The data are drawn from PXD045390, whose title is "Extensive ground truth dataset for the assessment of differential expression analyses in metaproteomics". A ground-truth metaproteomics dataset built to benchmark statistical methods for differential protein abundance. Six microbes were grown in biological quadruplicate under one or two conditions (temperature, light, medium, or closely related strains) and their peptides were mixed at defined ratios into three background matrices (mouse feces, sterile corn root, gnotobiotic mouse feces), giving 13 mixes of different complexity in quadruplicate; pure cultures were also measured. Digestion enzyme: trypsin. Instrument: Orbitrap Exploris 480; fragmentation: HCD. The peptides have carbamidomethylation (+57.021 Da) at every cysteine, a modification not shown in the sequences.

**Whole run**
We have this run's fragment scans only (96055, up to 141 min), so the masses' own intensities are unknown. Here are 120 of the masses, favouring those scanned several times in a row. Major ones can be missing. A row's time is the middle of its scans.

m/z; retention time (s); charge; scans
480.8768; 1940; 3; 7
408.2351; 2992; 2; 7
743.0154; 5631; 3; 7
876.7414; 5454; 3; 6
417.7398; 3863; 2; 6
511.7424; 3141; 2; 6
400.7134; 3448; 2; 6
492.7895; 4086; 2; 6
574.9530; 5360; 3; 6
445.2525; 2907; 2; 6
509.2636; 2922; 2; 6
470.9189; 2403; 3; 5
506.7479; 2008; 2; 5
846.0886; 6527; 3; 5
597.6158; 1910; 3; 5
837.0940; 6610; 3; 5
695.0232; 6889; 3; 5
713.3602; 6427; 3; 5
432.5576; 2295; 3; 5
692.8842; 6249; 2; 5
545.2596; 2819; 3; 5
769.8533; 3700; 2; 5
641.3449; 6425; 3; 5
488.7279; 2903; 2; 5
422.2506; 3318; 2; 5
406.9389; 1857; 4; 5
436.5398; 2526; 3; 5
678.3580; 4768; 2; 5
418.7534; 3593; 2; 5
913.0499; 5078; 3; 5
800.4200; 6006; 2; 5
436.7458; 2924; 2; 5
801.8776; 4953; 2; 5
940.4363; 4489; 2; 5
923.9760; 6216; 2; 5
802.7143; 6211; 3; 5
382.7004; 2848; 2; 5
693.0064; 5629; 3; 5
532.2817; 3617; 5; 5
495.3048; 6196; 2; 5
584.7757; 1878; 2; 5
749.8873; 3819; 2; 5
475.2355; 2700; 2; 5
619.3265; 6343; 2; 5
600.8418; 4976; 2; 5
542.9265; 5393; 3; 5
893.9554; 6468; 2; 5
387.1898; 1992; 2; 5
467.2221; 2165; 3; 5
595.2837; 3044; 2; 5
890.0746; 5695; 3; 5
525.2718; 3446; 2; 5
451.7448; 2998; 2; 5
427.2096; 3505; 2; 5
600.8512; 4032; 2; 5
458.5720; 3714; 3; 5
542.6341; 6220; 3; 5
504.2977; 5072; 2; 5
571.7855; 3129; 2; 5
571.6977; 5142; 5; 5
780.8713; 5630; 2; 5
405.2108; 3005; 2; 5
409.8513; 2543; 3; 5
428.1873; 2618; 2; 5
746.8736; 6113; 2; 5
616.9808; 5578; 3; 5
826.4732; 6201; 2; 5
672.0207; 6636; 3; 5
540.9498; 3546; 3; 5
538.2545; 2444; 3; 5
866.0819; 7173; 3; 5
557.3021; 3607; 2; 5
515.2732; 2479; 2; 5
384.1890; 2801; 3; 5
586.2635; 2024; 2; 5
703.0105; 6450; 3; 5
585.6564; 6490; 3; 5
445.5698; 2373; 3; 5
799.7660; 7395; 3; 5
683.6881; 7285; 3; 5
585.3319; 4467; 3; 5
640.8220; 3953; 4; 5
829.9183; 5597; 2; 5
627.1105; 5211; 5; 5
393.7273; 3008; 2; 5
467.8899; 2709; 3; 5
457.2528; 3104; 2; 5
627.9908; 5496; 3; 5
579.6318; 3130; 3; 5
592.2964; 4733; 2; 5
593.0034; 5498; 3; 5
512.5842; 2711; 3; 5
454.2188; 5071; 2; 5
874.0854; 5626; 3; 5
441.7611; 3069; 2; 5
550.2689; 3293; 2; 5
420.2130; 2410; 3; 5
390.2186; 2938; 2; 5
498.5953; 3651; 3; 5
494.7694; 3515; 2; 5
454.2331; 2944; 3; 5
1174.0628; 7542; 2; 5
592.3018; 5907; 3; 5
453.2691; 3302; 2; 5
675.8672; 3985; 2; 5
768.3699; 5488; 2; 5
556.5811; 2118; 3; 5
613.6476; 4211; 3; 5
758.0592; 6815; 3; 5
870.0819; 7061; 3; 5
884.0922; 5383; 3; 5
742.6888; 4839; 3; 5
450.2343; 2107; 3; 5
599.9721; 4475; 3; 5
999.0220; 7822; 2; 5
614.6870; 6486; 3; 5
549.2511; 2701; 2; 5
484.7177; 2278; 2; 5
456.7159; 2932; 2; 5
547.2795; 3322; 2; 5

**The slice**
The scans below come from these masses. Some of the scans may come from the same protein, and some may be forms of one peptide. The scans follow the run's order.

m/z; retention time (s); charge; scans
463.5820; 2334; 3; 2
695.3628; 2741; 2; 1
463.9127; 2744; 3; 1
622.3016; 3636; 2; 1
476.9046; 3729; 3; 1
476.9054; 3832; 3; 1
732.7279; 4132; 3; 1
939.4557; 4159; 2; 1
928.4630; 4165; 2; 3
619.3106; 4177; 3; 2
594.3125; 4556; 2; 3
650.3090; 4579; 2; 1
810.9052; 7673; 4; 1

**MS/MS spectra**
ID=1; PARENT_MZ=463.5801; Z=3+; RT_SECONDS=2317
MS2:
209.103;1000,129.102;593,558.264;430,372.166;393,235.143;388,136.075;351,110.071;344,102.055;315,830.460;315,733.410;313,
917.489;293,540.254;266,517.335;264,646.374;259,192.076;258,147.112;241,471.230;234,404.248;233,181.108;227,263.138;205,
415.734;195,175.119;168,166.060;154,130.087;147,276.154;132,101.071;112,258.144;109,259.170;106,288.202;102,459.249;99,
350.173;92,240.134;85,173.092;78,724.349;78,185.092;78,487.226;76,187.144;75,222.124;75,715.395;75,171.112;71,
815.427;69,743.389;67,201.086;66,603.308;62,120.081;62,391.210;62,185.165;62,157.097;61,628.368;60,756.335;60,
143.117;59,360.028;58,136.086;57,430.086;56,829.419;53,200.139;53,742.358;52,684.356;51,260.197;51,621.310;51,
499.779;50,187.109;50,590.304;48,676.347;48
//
Potential peptides: none found
A peptide near this m/z would explain some peaks: AHYVSPSEIKEK [z=3] - y1 (147.11) | b2 (209.10) | y2 (276.15) | b3 (372.17) | y3 (404.25) | y4 (517.34) | b5 (558.26) | y5 (646.37) | y6 (733.41) | y7 (830.46) | y8 (917.49)

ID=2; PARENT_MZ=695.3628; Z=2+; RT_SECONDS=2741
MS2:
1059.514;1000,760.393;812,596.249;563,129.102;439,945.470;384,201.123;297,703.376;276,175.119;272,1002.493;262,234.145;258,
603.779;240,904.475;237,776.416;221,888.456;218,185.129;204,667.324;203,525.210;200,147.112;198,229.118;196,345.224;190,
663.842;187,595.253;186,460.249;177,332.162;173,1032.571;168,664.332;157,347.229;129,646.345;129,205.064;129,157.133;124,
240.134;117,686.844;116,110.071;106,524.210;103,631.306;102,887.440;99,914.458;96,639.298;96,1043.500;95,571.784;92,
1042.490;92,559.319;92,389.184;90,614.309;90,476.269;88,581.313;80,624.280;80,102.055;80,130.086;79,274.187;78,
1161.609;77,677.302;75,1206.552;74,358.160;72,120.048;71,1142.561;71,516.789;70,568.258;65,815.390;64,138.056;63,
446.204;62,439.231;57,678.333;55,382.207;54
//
Potential peptides: {"DLEKQSNVELSK": 0.99}
Assignments: imm(E) (102.06) | y1-H2O (129.10) | y1-NH3 (130.09) | y1 (147.11) | a2 (201.12) | b2 (229.12) | y2 (234.15) | y3 (347.23) | b3 (358.16) | y4 (476.27) | y9^2 (516.79) | y10^2 (581.31) | b5 (614.31) | prec-NH3^2 (686.84) | y7 (776.42) | b7 (815.39) | y8-NH3 (887.44) | y8 (904.48) | b8 (914.46) | y9 (1032.57) | b9 (1043.50) | y10 (1161.61)
Probably mixed in: LAM(ox)GGGQGGSVDAVR [z=2] - y1 (175.12) | b2 (185.13) | y2 (274.19) | b3 (332.16) | y3 (345.22) | b4 (389.18) | b5 (446.20) | y4 (460.25) | y5 (559.32) | y7 (703.38) | y8 (760.39) | y9 (888.46) | y10 (945.47) | y11 (1002.49) | y12 (1059.51) | y13 (1206.55)

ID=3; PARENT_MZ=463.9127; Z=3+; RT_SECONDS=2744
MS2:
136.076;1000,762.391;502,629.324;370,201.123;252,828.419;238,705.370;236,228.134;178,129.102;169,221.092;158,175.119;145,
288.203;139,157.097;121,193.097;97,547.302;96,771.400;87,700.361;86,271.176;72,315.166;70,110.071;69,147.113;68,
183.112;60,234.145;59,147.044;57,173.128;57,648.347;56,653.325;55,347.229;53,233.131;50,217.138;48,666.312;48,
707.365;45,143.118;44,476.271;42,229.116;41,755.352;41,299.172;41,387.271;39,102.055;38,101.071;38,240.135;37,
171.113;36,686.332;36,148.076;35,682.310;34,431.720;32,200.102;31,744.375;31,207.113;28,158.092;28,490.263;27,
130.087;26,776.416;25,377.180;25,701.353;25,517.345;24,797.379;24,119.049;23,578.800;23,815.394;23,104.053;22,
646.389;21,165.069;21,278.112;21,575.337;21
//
The same neutral mass as scan 2, in a different charge state and at about the same time. Shared peaks include scan 2's b2, b7, y1, y2, y3, y4 and y7.
Potential peptides: {"DLEKQSNVELSK": 0.90}
Assignments: imm(Q) (101.07) | imm(E) (102.06) | y1-H2O (129.10) | y1-NH3 (130.09) | y1 (147.11) | a2 (201.12) | b2 (229.12) | y2 (234.15) | y3 (347.23) | y4 (476.27) | y5 (575.34) | b10^2 (578.80) | b6 (701.35) | y7 (776.42) | b7-H2O (797.38) | b7 (815.39)
Probably mixed in: YGGTCVIR [z=2] - y1 (175.12) | b2 (221.09) | b3 (278.11) | y2 (288.20) | y3 (387.27) | y4 (547.30) | y5 (648.35) | y6 (705.37) | y7 (762.39)

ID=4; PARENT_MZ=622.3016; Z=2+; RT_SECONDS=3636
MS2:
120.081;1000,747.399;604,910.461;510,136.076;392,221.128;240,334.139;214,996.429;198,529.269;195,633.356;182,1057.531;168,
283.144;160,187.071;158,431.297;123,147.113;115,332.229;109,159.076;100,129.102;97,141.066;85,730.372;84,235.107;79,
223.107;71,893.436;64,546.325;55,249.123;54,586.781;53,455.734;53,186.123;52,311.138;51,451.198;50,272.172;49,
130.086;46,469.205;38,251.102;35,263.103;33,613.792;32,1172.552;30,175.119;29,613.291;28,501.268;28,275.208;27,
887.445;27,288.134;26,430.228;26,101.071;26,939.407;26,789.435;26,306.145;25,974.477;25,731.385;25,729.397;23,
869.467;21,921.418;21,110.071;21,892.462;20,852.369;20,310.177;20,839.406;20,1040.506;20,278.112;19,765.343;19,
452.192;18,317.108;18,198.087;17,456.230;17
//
Potential peptides: {"ADFYNSDVGKK": 0.99}
Assignments: imm(F) (120.08) | y1-H2O (129.10) | y1-NH3 (130.09) | imm(Y) (136.08) | y1 (147.11) | a2 (159.08) | internal GK (186.12) | b2 (187.07) | internal DF-CO (235.11) | internal DF (263.10) | y2 (275.21) | internal YN (278.11) | internal FY-CO (283.14) | a3 (306.15) | internal FY (311.14) | internal NSD (317.11) | y3 (332.23) | b3 (334.14) | y4 (431.30) | y8^2 (455.73) | y9^2 (529.27) | y5 (546.33) | y10^2 (586.78) | prec-H2O^2 (613.29) | prec-NH3^2 (613.79) | y6 (633.36) | y7-NH3 (730.37) | y7 (747.40) | y8-NH3 (893.44) | y8 (910.46) | y9-NH3 (1040.51) | y9 (1057.53) | y10 (1172.55)

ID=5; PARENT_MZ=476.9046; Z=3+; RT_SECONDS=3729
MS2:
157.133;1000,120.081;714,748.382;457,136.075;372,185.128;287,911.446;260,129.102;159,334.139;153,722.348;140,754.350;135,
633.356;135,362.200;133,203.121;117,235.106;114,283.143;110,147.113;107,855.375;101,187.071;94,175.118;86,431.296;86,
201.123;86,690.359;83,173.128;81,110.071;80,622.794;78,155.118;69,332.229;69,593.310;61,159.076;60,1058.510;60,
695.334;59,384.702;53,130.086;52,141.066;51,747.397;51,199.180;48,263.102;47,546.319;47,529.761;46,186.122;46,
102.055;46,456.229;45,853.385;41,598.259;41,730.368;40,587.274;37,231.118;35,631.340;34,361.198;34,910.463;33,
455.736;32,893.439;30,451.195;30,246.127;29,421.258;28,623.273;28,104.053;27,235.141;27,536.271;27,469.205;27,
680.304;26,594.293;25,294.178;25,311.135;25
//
Against scan 4, the neutral mass is about 185.10 Da heavier. The peaks in common include scan 4's y1, y3, y4, y5 and y6.
Potential peptides: {"AIADFYN(deam)SDVGKK": 0.99}
Assignments: imm(F) (120.08) | y1-H2O (129.10) | y1-NH3 (130.09) | imm(Y) (136.08) | y1 (147.11) | a2 (157.13) | internal AD-CO (159.08) | b2 (185.13) | internal GK (186.12) | internal AD (187.07) | internal DF-CO (235.11) | internal DF (263.10) | y3 (332.23) | internal ADF (334.14) | y4 (431.30) | y8^2 (456.23) | y9^2 (529.76) | y5 (546.32) | y10^2 (587.27) | y11^2 (622.79) | y6 (633.36) | y7-H2O (730.37) | y7 (748.38) | y8-H2O (893.44) | y8 (911.45) | y9 (1058.51)

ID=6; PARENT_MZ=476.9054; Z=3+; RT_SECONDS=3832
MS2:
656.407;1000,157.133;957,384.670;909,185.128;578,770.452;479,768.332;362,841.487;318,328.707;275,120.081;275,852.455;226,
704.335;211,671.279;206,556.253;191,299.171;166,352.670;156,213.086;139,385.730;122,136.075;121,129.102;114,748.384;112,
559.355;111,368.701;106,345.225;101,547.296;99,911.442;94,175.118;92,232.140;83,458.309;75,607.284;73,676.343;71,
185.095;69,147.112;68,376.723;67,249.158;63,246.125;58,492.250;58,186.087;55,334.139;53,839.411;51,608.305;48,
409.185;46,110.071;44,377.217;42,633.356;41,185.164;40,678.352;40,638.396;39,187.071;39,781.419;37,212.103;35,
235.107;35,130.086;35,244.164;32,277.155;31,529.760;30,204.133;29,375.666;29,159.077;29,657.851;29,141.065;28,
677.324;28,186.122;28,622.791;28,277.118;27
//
Same precursor as scan 5, but 2 min later. Shared peaks include that scan's b2, y1, y6, y7, y8, y9^2 and y11^2.
Potential peptides: {"AIADFYN(deam)SDVGKK": 0.80}
Assignments: imm(F) (120.08) | y1-H2O (129.10) | y1-NH3 (130.09) | imm(Y) (136.08) | y1 (147.11) | a2 (157.13) | b2 (185.13) | internal ADF (334.14) | y9^2 (529.76) | y11^2 (622.79) | y6 (633.36) | y7 (748.38) | y8 (911.44)

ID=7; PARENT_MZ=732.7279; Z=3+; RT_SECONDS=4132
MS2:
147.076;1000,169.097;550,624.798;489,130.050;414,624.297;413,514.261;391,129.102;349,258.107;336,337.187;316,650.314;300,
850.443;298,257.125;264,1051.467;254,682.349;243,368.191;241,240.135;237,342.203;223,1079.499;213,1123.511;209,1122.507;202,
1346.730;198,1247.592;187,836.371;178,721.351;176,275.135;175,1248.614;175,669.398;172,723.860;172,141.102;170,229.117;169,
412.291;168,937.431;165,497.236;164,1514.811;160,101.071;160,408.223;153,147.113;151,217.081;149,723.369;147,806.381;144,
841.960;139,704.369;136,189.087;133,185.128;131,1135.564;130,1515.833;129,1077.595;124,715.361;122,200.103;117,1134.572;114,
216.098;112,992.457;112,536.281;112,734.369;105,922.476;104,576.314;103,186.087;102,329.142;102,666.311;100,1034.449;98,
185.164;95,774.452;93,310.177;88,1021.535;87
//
Potential peptides: {"VIKAPPPATDSPTAPAPAPAAQQ": 0.90}
Assignments: imm(Q) (101.07) | y1-NH3 (130.05) | y1 (147.08) | a2 (185.16) | internal APA (240.14) | y2-H2O (257.13) | y2-NH3 (258.11) | y2 (275.14) | y3-NH3 (329.14) | internal APAP (337.19) | internal PAAQ (368.19) | internal PAPAA (408.22) | b4 (412.29) | y5-NH3 (497.24) | y5 (514.26) | internal PAPAAQ (536.28) | y7 (682.35) | b18^2 (841.96) | y9 (850.44) | b11 (1077.60) | b14 (1346.73) | b16 (1514.81)

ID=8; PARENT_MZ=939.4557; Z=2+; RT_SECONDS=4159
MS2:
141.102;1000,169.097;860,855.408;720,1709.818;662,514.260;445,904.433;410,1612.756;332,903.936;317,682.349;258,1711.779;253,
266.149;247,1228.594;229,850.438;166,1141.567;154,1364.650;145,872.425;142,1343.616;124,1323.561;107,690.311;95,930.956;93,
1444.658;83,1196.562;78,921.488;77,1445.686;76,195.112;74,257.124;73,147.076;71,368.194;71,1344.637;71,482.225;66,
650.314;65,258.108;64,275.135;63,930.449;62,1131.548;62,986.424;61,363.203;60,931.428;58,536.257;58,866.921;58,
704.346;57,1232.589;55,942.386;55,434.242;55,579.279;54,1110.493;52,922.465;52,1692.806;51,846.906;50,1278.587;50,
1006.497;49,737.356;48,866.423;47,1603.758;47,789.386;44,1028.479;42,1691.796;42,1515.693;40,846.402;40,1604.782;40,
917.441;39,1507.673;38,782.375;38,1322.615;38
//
Potential peptides: no peptide assigned

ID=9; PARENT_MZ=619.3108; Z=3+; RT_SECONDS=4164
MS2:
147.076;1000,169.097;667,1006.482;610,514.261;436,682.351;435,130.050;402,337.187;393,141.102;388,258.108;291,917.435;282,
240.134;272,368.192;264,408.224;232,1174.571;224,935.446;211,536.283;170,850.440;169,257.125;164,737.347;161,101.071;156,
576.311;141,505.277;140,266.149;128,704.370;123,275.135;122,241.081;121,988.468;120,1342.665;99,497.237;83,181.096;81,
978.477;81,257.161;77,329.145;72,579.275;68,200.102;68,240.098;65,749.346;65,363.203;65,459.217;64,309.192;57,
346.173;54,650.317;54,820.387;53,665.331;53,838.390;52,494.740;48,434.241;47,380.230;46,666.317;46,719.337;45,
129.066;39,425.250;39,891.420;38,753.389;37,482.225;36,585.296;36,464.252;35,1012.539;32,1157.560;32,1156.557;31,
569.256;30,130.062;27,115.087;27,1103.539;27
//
Against scan 7, the neutral mass is about 340.25 Da lighter. Recurring here: scan 7's y1, y2, y5, y7 and y9. Moved by the same mass: scan 7's b11 to 737.35 (b8 here), b14 to 1006.48 (b11 here), b16 to 1174.57 (b13 here).
Potential peptides: {"APPPATDSPTAPAPAPAAQQ": 0.99}
Assignments: imm(Q) (101.07) | y1-H2O (129.07) | y1-NH3 (130.05) | a2 (141.10) | y1 (147.08) | b2 (169.10) | internal AQ (200.10) | internal APA (240.13) | y2-H2O (257.13) | y2-NH3 (258.11) | b3 (266.15) | y2 (275.14) | y3-NH3 (329.15) | internal APAP (337.19) | y3 (346.17) | b4 (363.20) | internal PAAQ (368.19) | internal PAPAA (408.22) | b5 (434.24) | internal PPPAT (464.25) | internal PPATD (482.23) | y5-NH3 (497.24) | internal PAPAPA (505.28) | y5 (514.26) | internal PAPAAQ (536.28) | internal PPATDS (569.26) | internal PPPATD (579.28) | y6 (585.30) | b7 (650.32) | y7-NH3 (665.33) | y7 (682.35) | b8-H2O (719.34) | b8 (737.35) | y8 (753.39) | y9 (850.44) | b10-H2O (917.44) | b10 (935.45) | b11-H2O (988.47) | b11 (1006.48) | b12 (1103.54) | b13-H2O (1156.56) | b13-H2O isotope (1157.56) | b13 (1174.57) | b15 (1342.67)

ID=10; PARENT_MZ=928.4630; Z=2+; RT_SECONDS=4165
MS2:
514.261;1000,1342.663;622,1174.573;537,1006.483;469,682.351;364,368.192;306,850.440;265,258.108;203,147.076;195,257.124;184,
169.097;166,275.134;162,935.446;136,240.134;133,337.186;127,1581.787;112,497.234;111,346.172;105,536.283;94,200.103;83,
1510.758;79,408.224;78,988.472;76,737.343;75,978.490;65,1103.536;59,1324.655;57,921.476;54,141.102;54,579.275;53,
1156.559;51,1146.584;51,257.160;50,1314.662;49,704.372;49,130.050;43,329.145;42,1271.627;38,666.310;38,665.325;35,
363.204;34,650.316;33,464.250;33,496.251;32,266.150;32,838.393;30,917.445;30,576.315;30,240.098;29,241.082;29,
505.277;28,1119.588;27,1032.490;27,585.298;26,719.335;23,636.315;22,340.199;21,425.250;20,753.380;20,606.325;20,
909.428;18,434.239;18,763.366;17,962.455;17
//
Same neutral mass as scan 9, at another charge and at about the same time. Shared peaks include that scan's b15, y1, y2, y3, y5, y6, y7 and y9.
Potential peptides: {"APPPATDSPTAPAPAPAAQQ": 0.99}
Assignments: y1-NH3 (130.05) | a2 (141.10) | y1 (147.08) | b2 (169.10) | internal AQ (200.10) | internal APA (240.13) | y2-H2O (257.12) | y2-NH3 (258.11) | b3 (266.15) | y2 (275.13) | y3-NH3 (329.15) | internal APAP (337.19) | y3 (346.17) | b4 (363.20) | internal PAAQ (368.19) | internal PAPAA (408.22) | b5 (434.24) | internal PPPAT (464.25) | y5-NH3 (497.23) | internal PAPAPA (505.28) | y5 (514.26) | internal PAPAAQ (536.28) | internal PPPATD (579.28) | y6 (585.30) | b7 (650.32) | y7-NH3 (665.33) | y7 (682.35) | b8-H2O (719.34) | b8 (737.34) | y9 (850.44) | y10 (921.48) | b10 (935.45) | a11 (978.49) | b11-H2O (988.47) | b11 (1006.48) | b12 (1103.54) | y12 (1119.59) | a13 (1146.58) | b13-H2O (1156.56) | b13 (1174.57) | b14 (1271.63) | a15 (1314.66) | b15-H2O (1324.66) | b15 (1342.66) | b17 (1510.76) | b18 (1581.79)

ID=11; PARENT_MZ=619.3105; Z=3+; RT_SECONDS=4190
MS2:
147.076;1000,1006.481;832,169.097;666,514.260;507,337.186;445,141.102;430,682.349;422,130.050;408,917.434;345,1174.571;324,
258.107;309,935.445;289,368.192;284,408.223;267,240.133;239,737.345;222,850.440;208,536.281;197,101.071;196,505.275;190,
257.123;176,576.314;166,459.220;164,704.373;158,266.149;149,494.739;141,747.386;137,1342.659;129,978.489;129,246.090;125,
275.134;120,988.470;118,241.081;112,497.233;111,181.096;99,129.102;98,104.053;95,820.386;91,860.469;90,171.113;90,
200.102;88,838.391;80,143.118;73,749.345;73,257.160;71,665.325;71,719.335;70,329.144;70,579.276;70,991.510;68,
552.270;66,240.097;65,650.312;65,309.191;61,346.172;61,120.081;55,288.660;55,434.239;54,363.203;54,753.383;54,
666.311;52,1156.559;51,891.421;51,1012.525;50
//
Same precursor as scan 9 and at about the same time. Recurring here: scan 9's b15, y1, y2, y3, y5, y7, y8 and y9.
Potential peptides: {"APPPATDSPTAPAPAPAAQQ": 0.99}
Assignments: imm(Q) (101.07) | y1-NH3 (130.05) | a2 (141.10) | y1 (147.08) | b2 (169.10) | internal AQ (200.10) | internal APA (240.13) | y2-H2O (257.12) | y2-NH3 (258.11) | b3 (266.15) | y2 (275.13) | y3-NH3 (329.14) | internal APAP (337.19) | y3 (346.17) | b4 (363.20) | internal PAAQ (368.19) | internal PAPAA (408.22) | b5 (434.24) | y5-NH3 (497.23) | internal PAPAPA (505.28) | y5 (514.26) | internal PAPAAQ (536.28) | internal PPPATD (579.28) | b7 (650.31) | y7-NH3 (665.33) | y7 (682.35) | b8-H2O (719.34) | b8 (737.35) | y8 (753.38) | y9 (850.44) | b10-H2O (917.43) | b10 (935.45) | a11 (978.49) | b11-H2O (988.47) | b11 (1006.48) | b13-H2O (1156.56) | b13 (1174.57) | b15 (1342.66)

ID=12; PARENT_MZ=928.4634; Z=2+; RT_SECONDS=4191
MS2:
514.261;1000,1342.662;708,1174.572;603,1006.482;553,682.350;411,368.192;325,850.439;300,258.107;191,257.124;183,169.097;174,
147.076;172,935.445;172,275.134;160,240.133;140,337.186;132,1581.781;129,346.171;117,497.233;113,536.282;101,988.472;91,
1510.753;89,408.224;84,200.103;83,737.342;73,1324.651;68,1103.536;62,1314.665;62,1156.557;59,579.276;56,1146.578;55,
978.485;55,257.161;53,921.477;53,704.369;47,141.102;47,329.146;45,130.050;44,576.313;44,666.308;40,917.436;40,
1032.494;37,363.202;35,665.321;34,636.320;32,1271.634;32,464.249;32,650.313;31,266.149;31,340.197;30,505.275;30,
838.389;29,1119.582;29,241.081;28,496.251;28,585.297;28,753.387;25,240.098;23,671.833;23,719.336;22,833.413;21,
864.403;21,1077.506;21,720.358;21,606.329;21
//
The same precursor as scan 10 and at about the same time. Recurring here: scan 10's y2, y3, y5, y6, y7, y9, y10 and y12.
Potential peptides: {"APPPATDSPTAPAPAPAAQQ": 0.98}
Assignments: y1-NH3 (130.05) | a2 (141.10) | y1 (147.08) | b2 (169.10) | internal AQ (200.10) | internal APA (240.13) | y2-H2O (257.12) | y2-NH3 (258.11) | b3 (266.15) | y2 (275.13) | y3-NH3 (329.15) | internal APAP (337.19) | y3 (346.17) | b4 (363.20) | internal PAAQ (368.19) | internal PAPAA (408.22) | internal PPPAT (464.25) | y5-NH3 (497.23) | internal PAPAPA (505.28) | y5 (514.26) | internal PAPAAQ (536.28) | internal PPPATD (579.28) | y6 (585.30) | b7 (650.31) | y7-NH3 (665.32) | y7 (682.35) | b8-H2O (719.34) | b8 (737.34) | y8 (753.39) | y9-NH3 (833.41) | y9 (850.44) | b10-H2O (917.44) | y10 (921.48) | b10 (935.45) | a11 (978.49) | b11-H2O (988.47) | b11 (1006.48) | b12 (1103.54) | y12 (1119.58) | a13 (1146.58) | b13-H2O (1156.56) | b13 (1174.57) | b14 (1271.63) | a15 (1314.67) | b15-H2O (1324.65) | b15 (1342.66) | b17 (1510.75) | b18 (1581.78)

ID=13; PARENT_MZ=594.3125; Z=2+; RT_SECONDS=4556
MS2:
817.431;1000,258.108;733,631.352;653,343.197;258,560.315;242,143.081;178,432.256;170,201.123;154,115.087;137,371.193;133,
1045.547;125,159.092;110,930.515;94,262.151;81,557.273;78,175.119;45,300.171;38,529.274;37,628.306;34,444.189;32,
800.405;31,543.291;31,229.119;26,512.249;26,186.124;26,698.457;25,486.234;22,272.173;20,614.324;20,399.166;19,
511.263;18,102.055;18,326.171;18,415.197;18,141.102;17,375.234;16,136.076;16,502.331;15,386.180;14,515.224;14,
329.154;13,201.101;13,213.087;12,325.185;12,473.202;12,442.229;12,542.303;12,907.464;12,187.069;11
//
Potential peptides: {"AADIWAQGISR": 0.99}
Assignments: a2 (115.09) | b2 (143.08) | imm(W) (159.09) | y1 (175.12) | internal AD (187.07) | internal IS (201.12) | internal DI (229.12) | b3 (258.11) | y2 (262.15) | internal IW-CO (272.17) | internal IW (300.17) | a4 (343.20) | b4 (371.19) | y3 (375.23) | internal WAQ (386.18) | internal DIW (415.20) | y4 (432.26) | internal ADIW (486.23) | a5 (529.27) | y5-H2O (542.30) | y5-NH3 (543.29) | b5 (557.27) | y5 (560.32) | y6-NH3 (614.32) | b6 (628.31) | y6 (631.35) | y7-NH3 (800.41) | y7 (817.43) | y8 (930.52) | y9 (1045.55)

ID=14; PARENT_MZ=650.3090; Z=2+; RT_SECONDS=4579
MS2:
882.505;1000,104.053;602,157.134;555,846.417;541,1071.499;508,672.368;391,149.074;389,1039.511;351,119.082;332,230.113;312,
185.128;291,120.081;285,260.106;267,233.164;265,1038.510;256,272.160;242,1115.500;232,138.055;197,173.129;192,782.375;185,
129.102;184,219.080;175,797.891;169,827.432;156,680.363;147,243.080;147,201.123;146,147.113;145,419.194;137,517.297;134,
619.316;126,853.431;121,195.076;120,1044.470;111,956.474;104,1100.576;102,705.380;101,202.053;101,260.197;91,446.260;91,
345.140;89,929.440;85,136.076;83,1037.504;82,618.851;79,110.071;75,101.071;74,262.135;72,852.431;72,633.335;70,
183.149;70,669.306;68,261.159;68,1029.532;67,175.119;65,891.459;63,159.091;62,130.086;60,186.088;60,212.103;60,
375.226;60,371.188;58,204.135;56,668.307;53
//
Compared with scan 5, this peptide measures about 129.09 Da lighter. The peaks in common include that scan's b2 and y1. Shifted by that mass: scan 5's y8 to 782.38 (y7 here), y9 to 929.44 (y8 here).
Potential peptides: {"AIADFYNSDVGK": 0.90}
Assignments: imm(F) (120.08) | y1-H2O (129.10) | y1-NH3 (130.09) | imm(Y) (136.08) | y1 (147.11) | a2 (157.13) | b2 (185.13) | y2 (204.14) | b4 (371.19) | y6 (619.32) | y7 (782.38) | y8 (929.44) | y9 (1044.47) | y10 (1115.50)
Probably mixed in: TVAM(ox)PIPALSER [z=2] - y1 (175.12) | b2 (201.12) | b3 (272.16) | b4 (419.19) | y6 (672.37) | y8 (882.51) | y10 (1100.58)

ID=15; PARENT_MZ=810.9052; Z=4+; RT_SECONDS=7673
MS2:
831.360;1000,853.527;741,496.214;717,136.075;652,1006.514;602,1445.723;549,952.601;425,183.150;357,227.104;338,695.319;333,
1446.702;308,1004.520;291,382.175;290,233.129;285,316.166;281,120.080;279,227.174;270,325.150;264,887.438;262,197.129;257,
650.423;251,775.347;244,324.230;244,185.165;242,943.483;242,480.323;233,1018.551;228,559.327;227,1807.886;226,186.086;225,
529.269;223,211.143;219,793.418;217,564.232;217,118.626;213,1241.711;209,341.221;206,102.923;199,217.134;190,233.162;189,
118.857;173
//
Potential peptides: none found

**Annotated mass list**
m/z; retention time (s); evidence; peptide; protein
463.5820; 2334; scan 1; unlabelled; -
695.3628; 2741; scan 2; DLEKQSNVELSK; Conserved hypothetical exported protein (Q1MFT7)
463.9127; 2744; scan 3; DLEKQSNVELSK; Conserved hypothetical exported protein (Q1MFT7)
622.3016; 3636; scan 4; ADFYNSDVGKK; Conserved hypothetical exported protein (Q1MFT7)
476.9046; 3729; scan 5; AIADFYN(deam)SDVGKK; Conserved hypothetical exported protein (Q1MFT7)
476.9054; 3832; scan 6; AIADFYN(deam)SDVGKK (uncertain); Conserved hypothetical exported protein (Q1MFT7), if the peptide is right
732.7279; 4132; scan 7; VIKAPPPATDSPTAPAPAPAAQQ; Conserved hypothetical exported protein (Q1MFT7)
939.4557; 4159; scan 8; unlabelled; -
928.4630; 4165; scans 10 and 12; APPPATDSPTAPAPAPAAQQ; Conserved hypothetical exported protein (Q1MFT7)
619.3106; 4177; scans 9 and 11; APPPATDSPTAPAPAPAAQQ; Conserved hypothetical exported protein (Q1MFT7)
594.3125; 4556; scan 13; AADIWAQGISR; Conserved hypothetical exported protein (Q1MFT7)
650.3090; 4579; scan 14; AIADFYNSDVGK; Conserved hypothetical exported protein (Q1MFT7)
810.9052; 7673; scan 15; unlabelled; -

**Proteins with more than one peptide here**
- Scans 2, 3, 4, 5, 7, 9, 10, 11, 12, 13 and 14: 7 peptides of Conserved hypothetical exported protein (RL2697, Q1MFT7, Rhizobium johnstonii). These scans cover residues 115-127 and 142-187 of its 187 residues. Scan 6 may belong here too.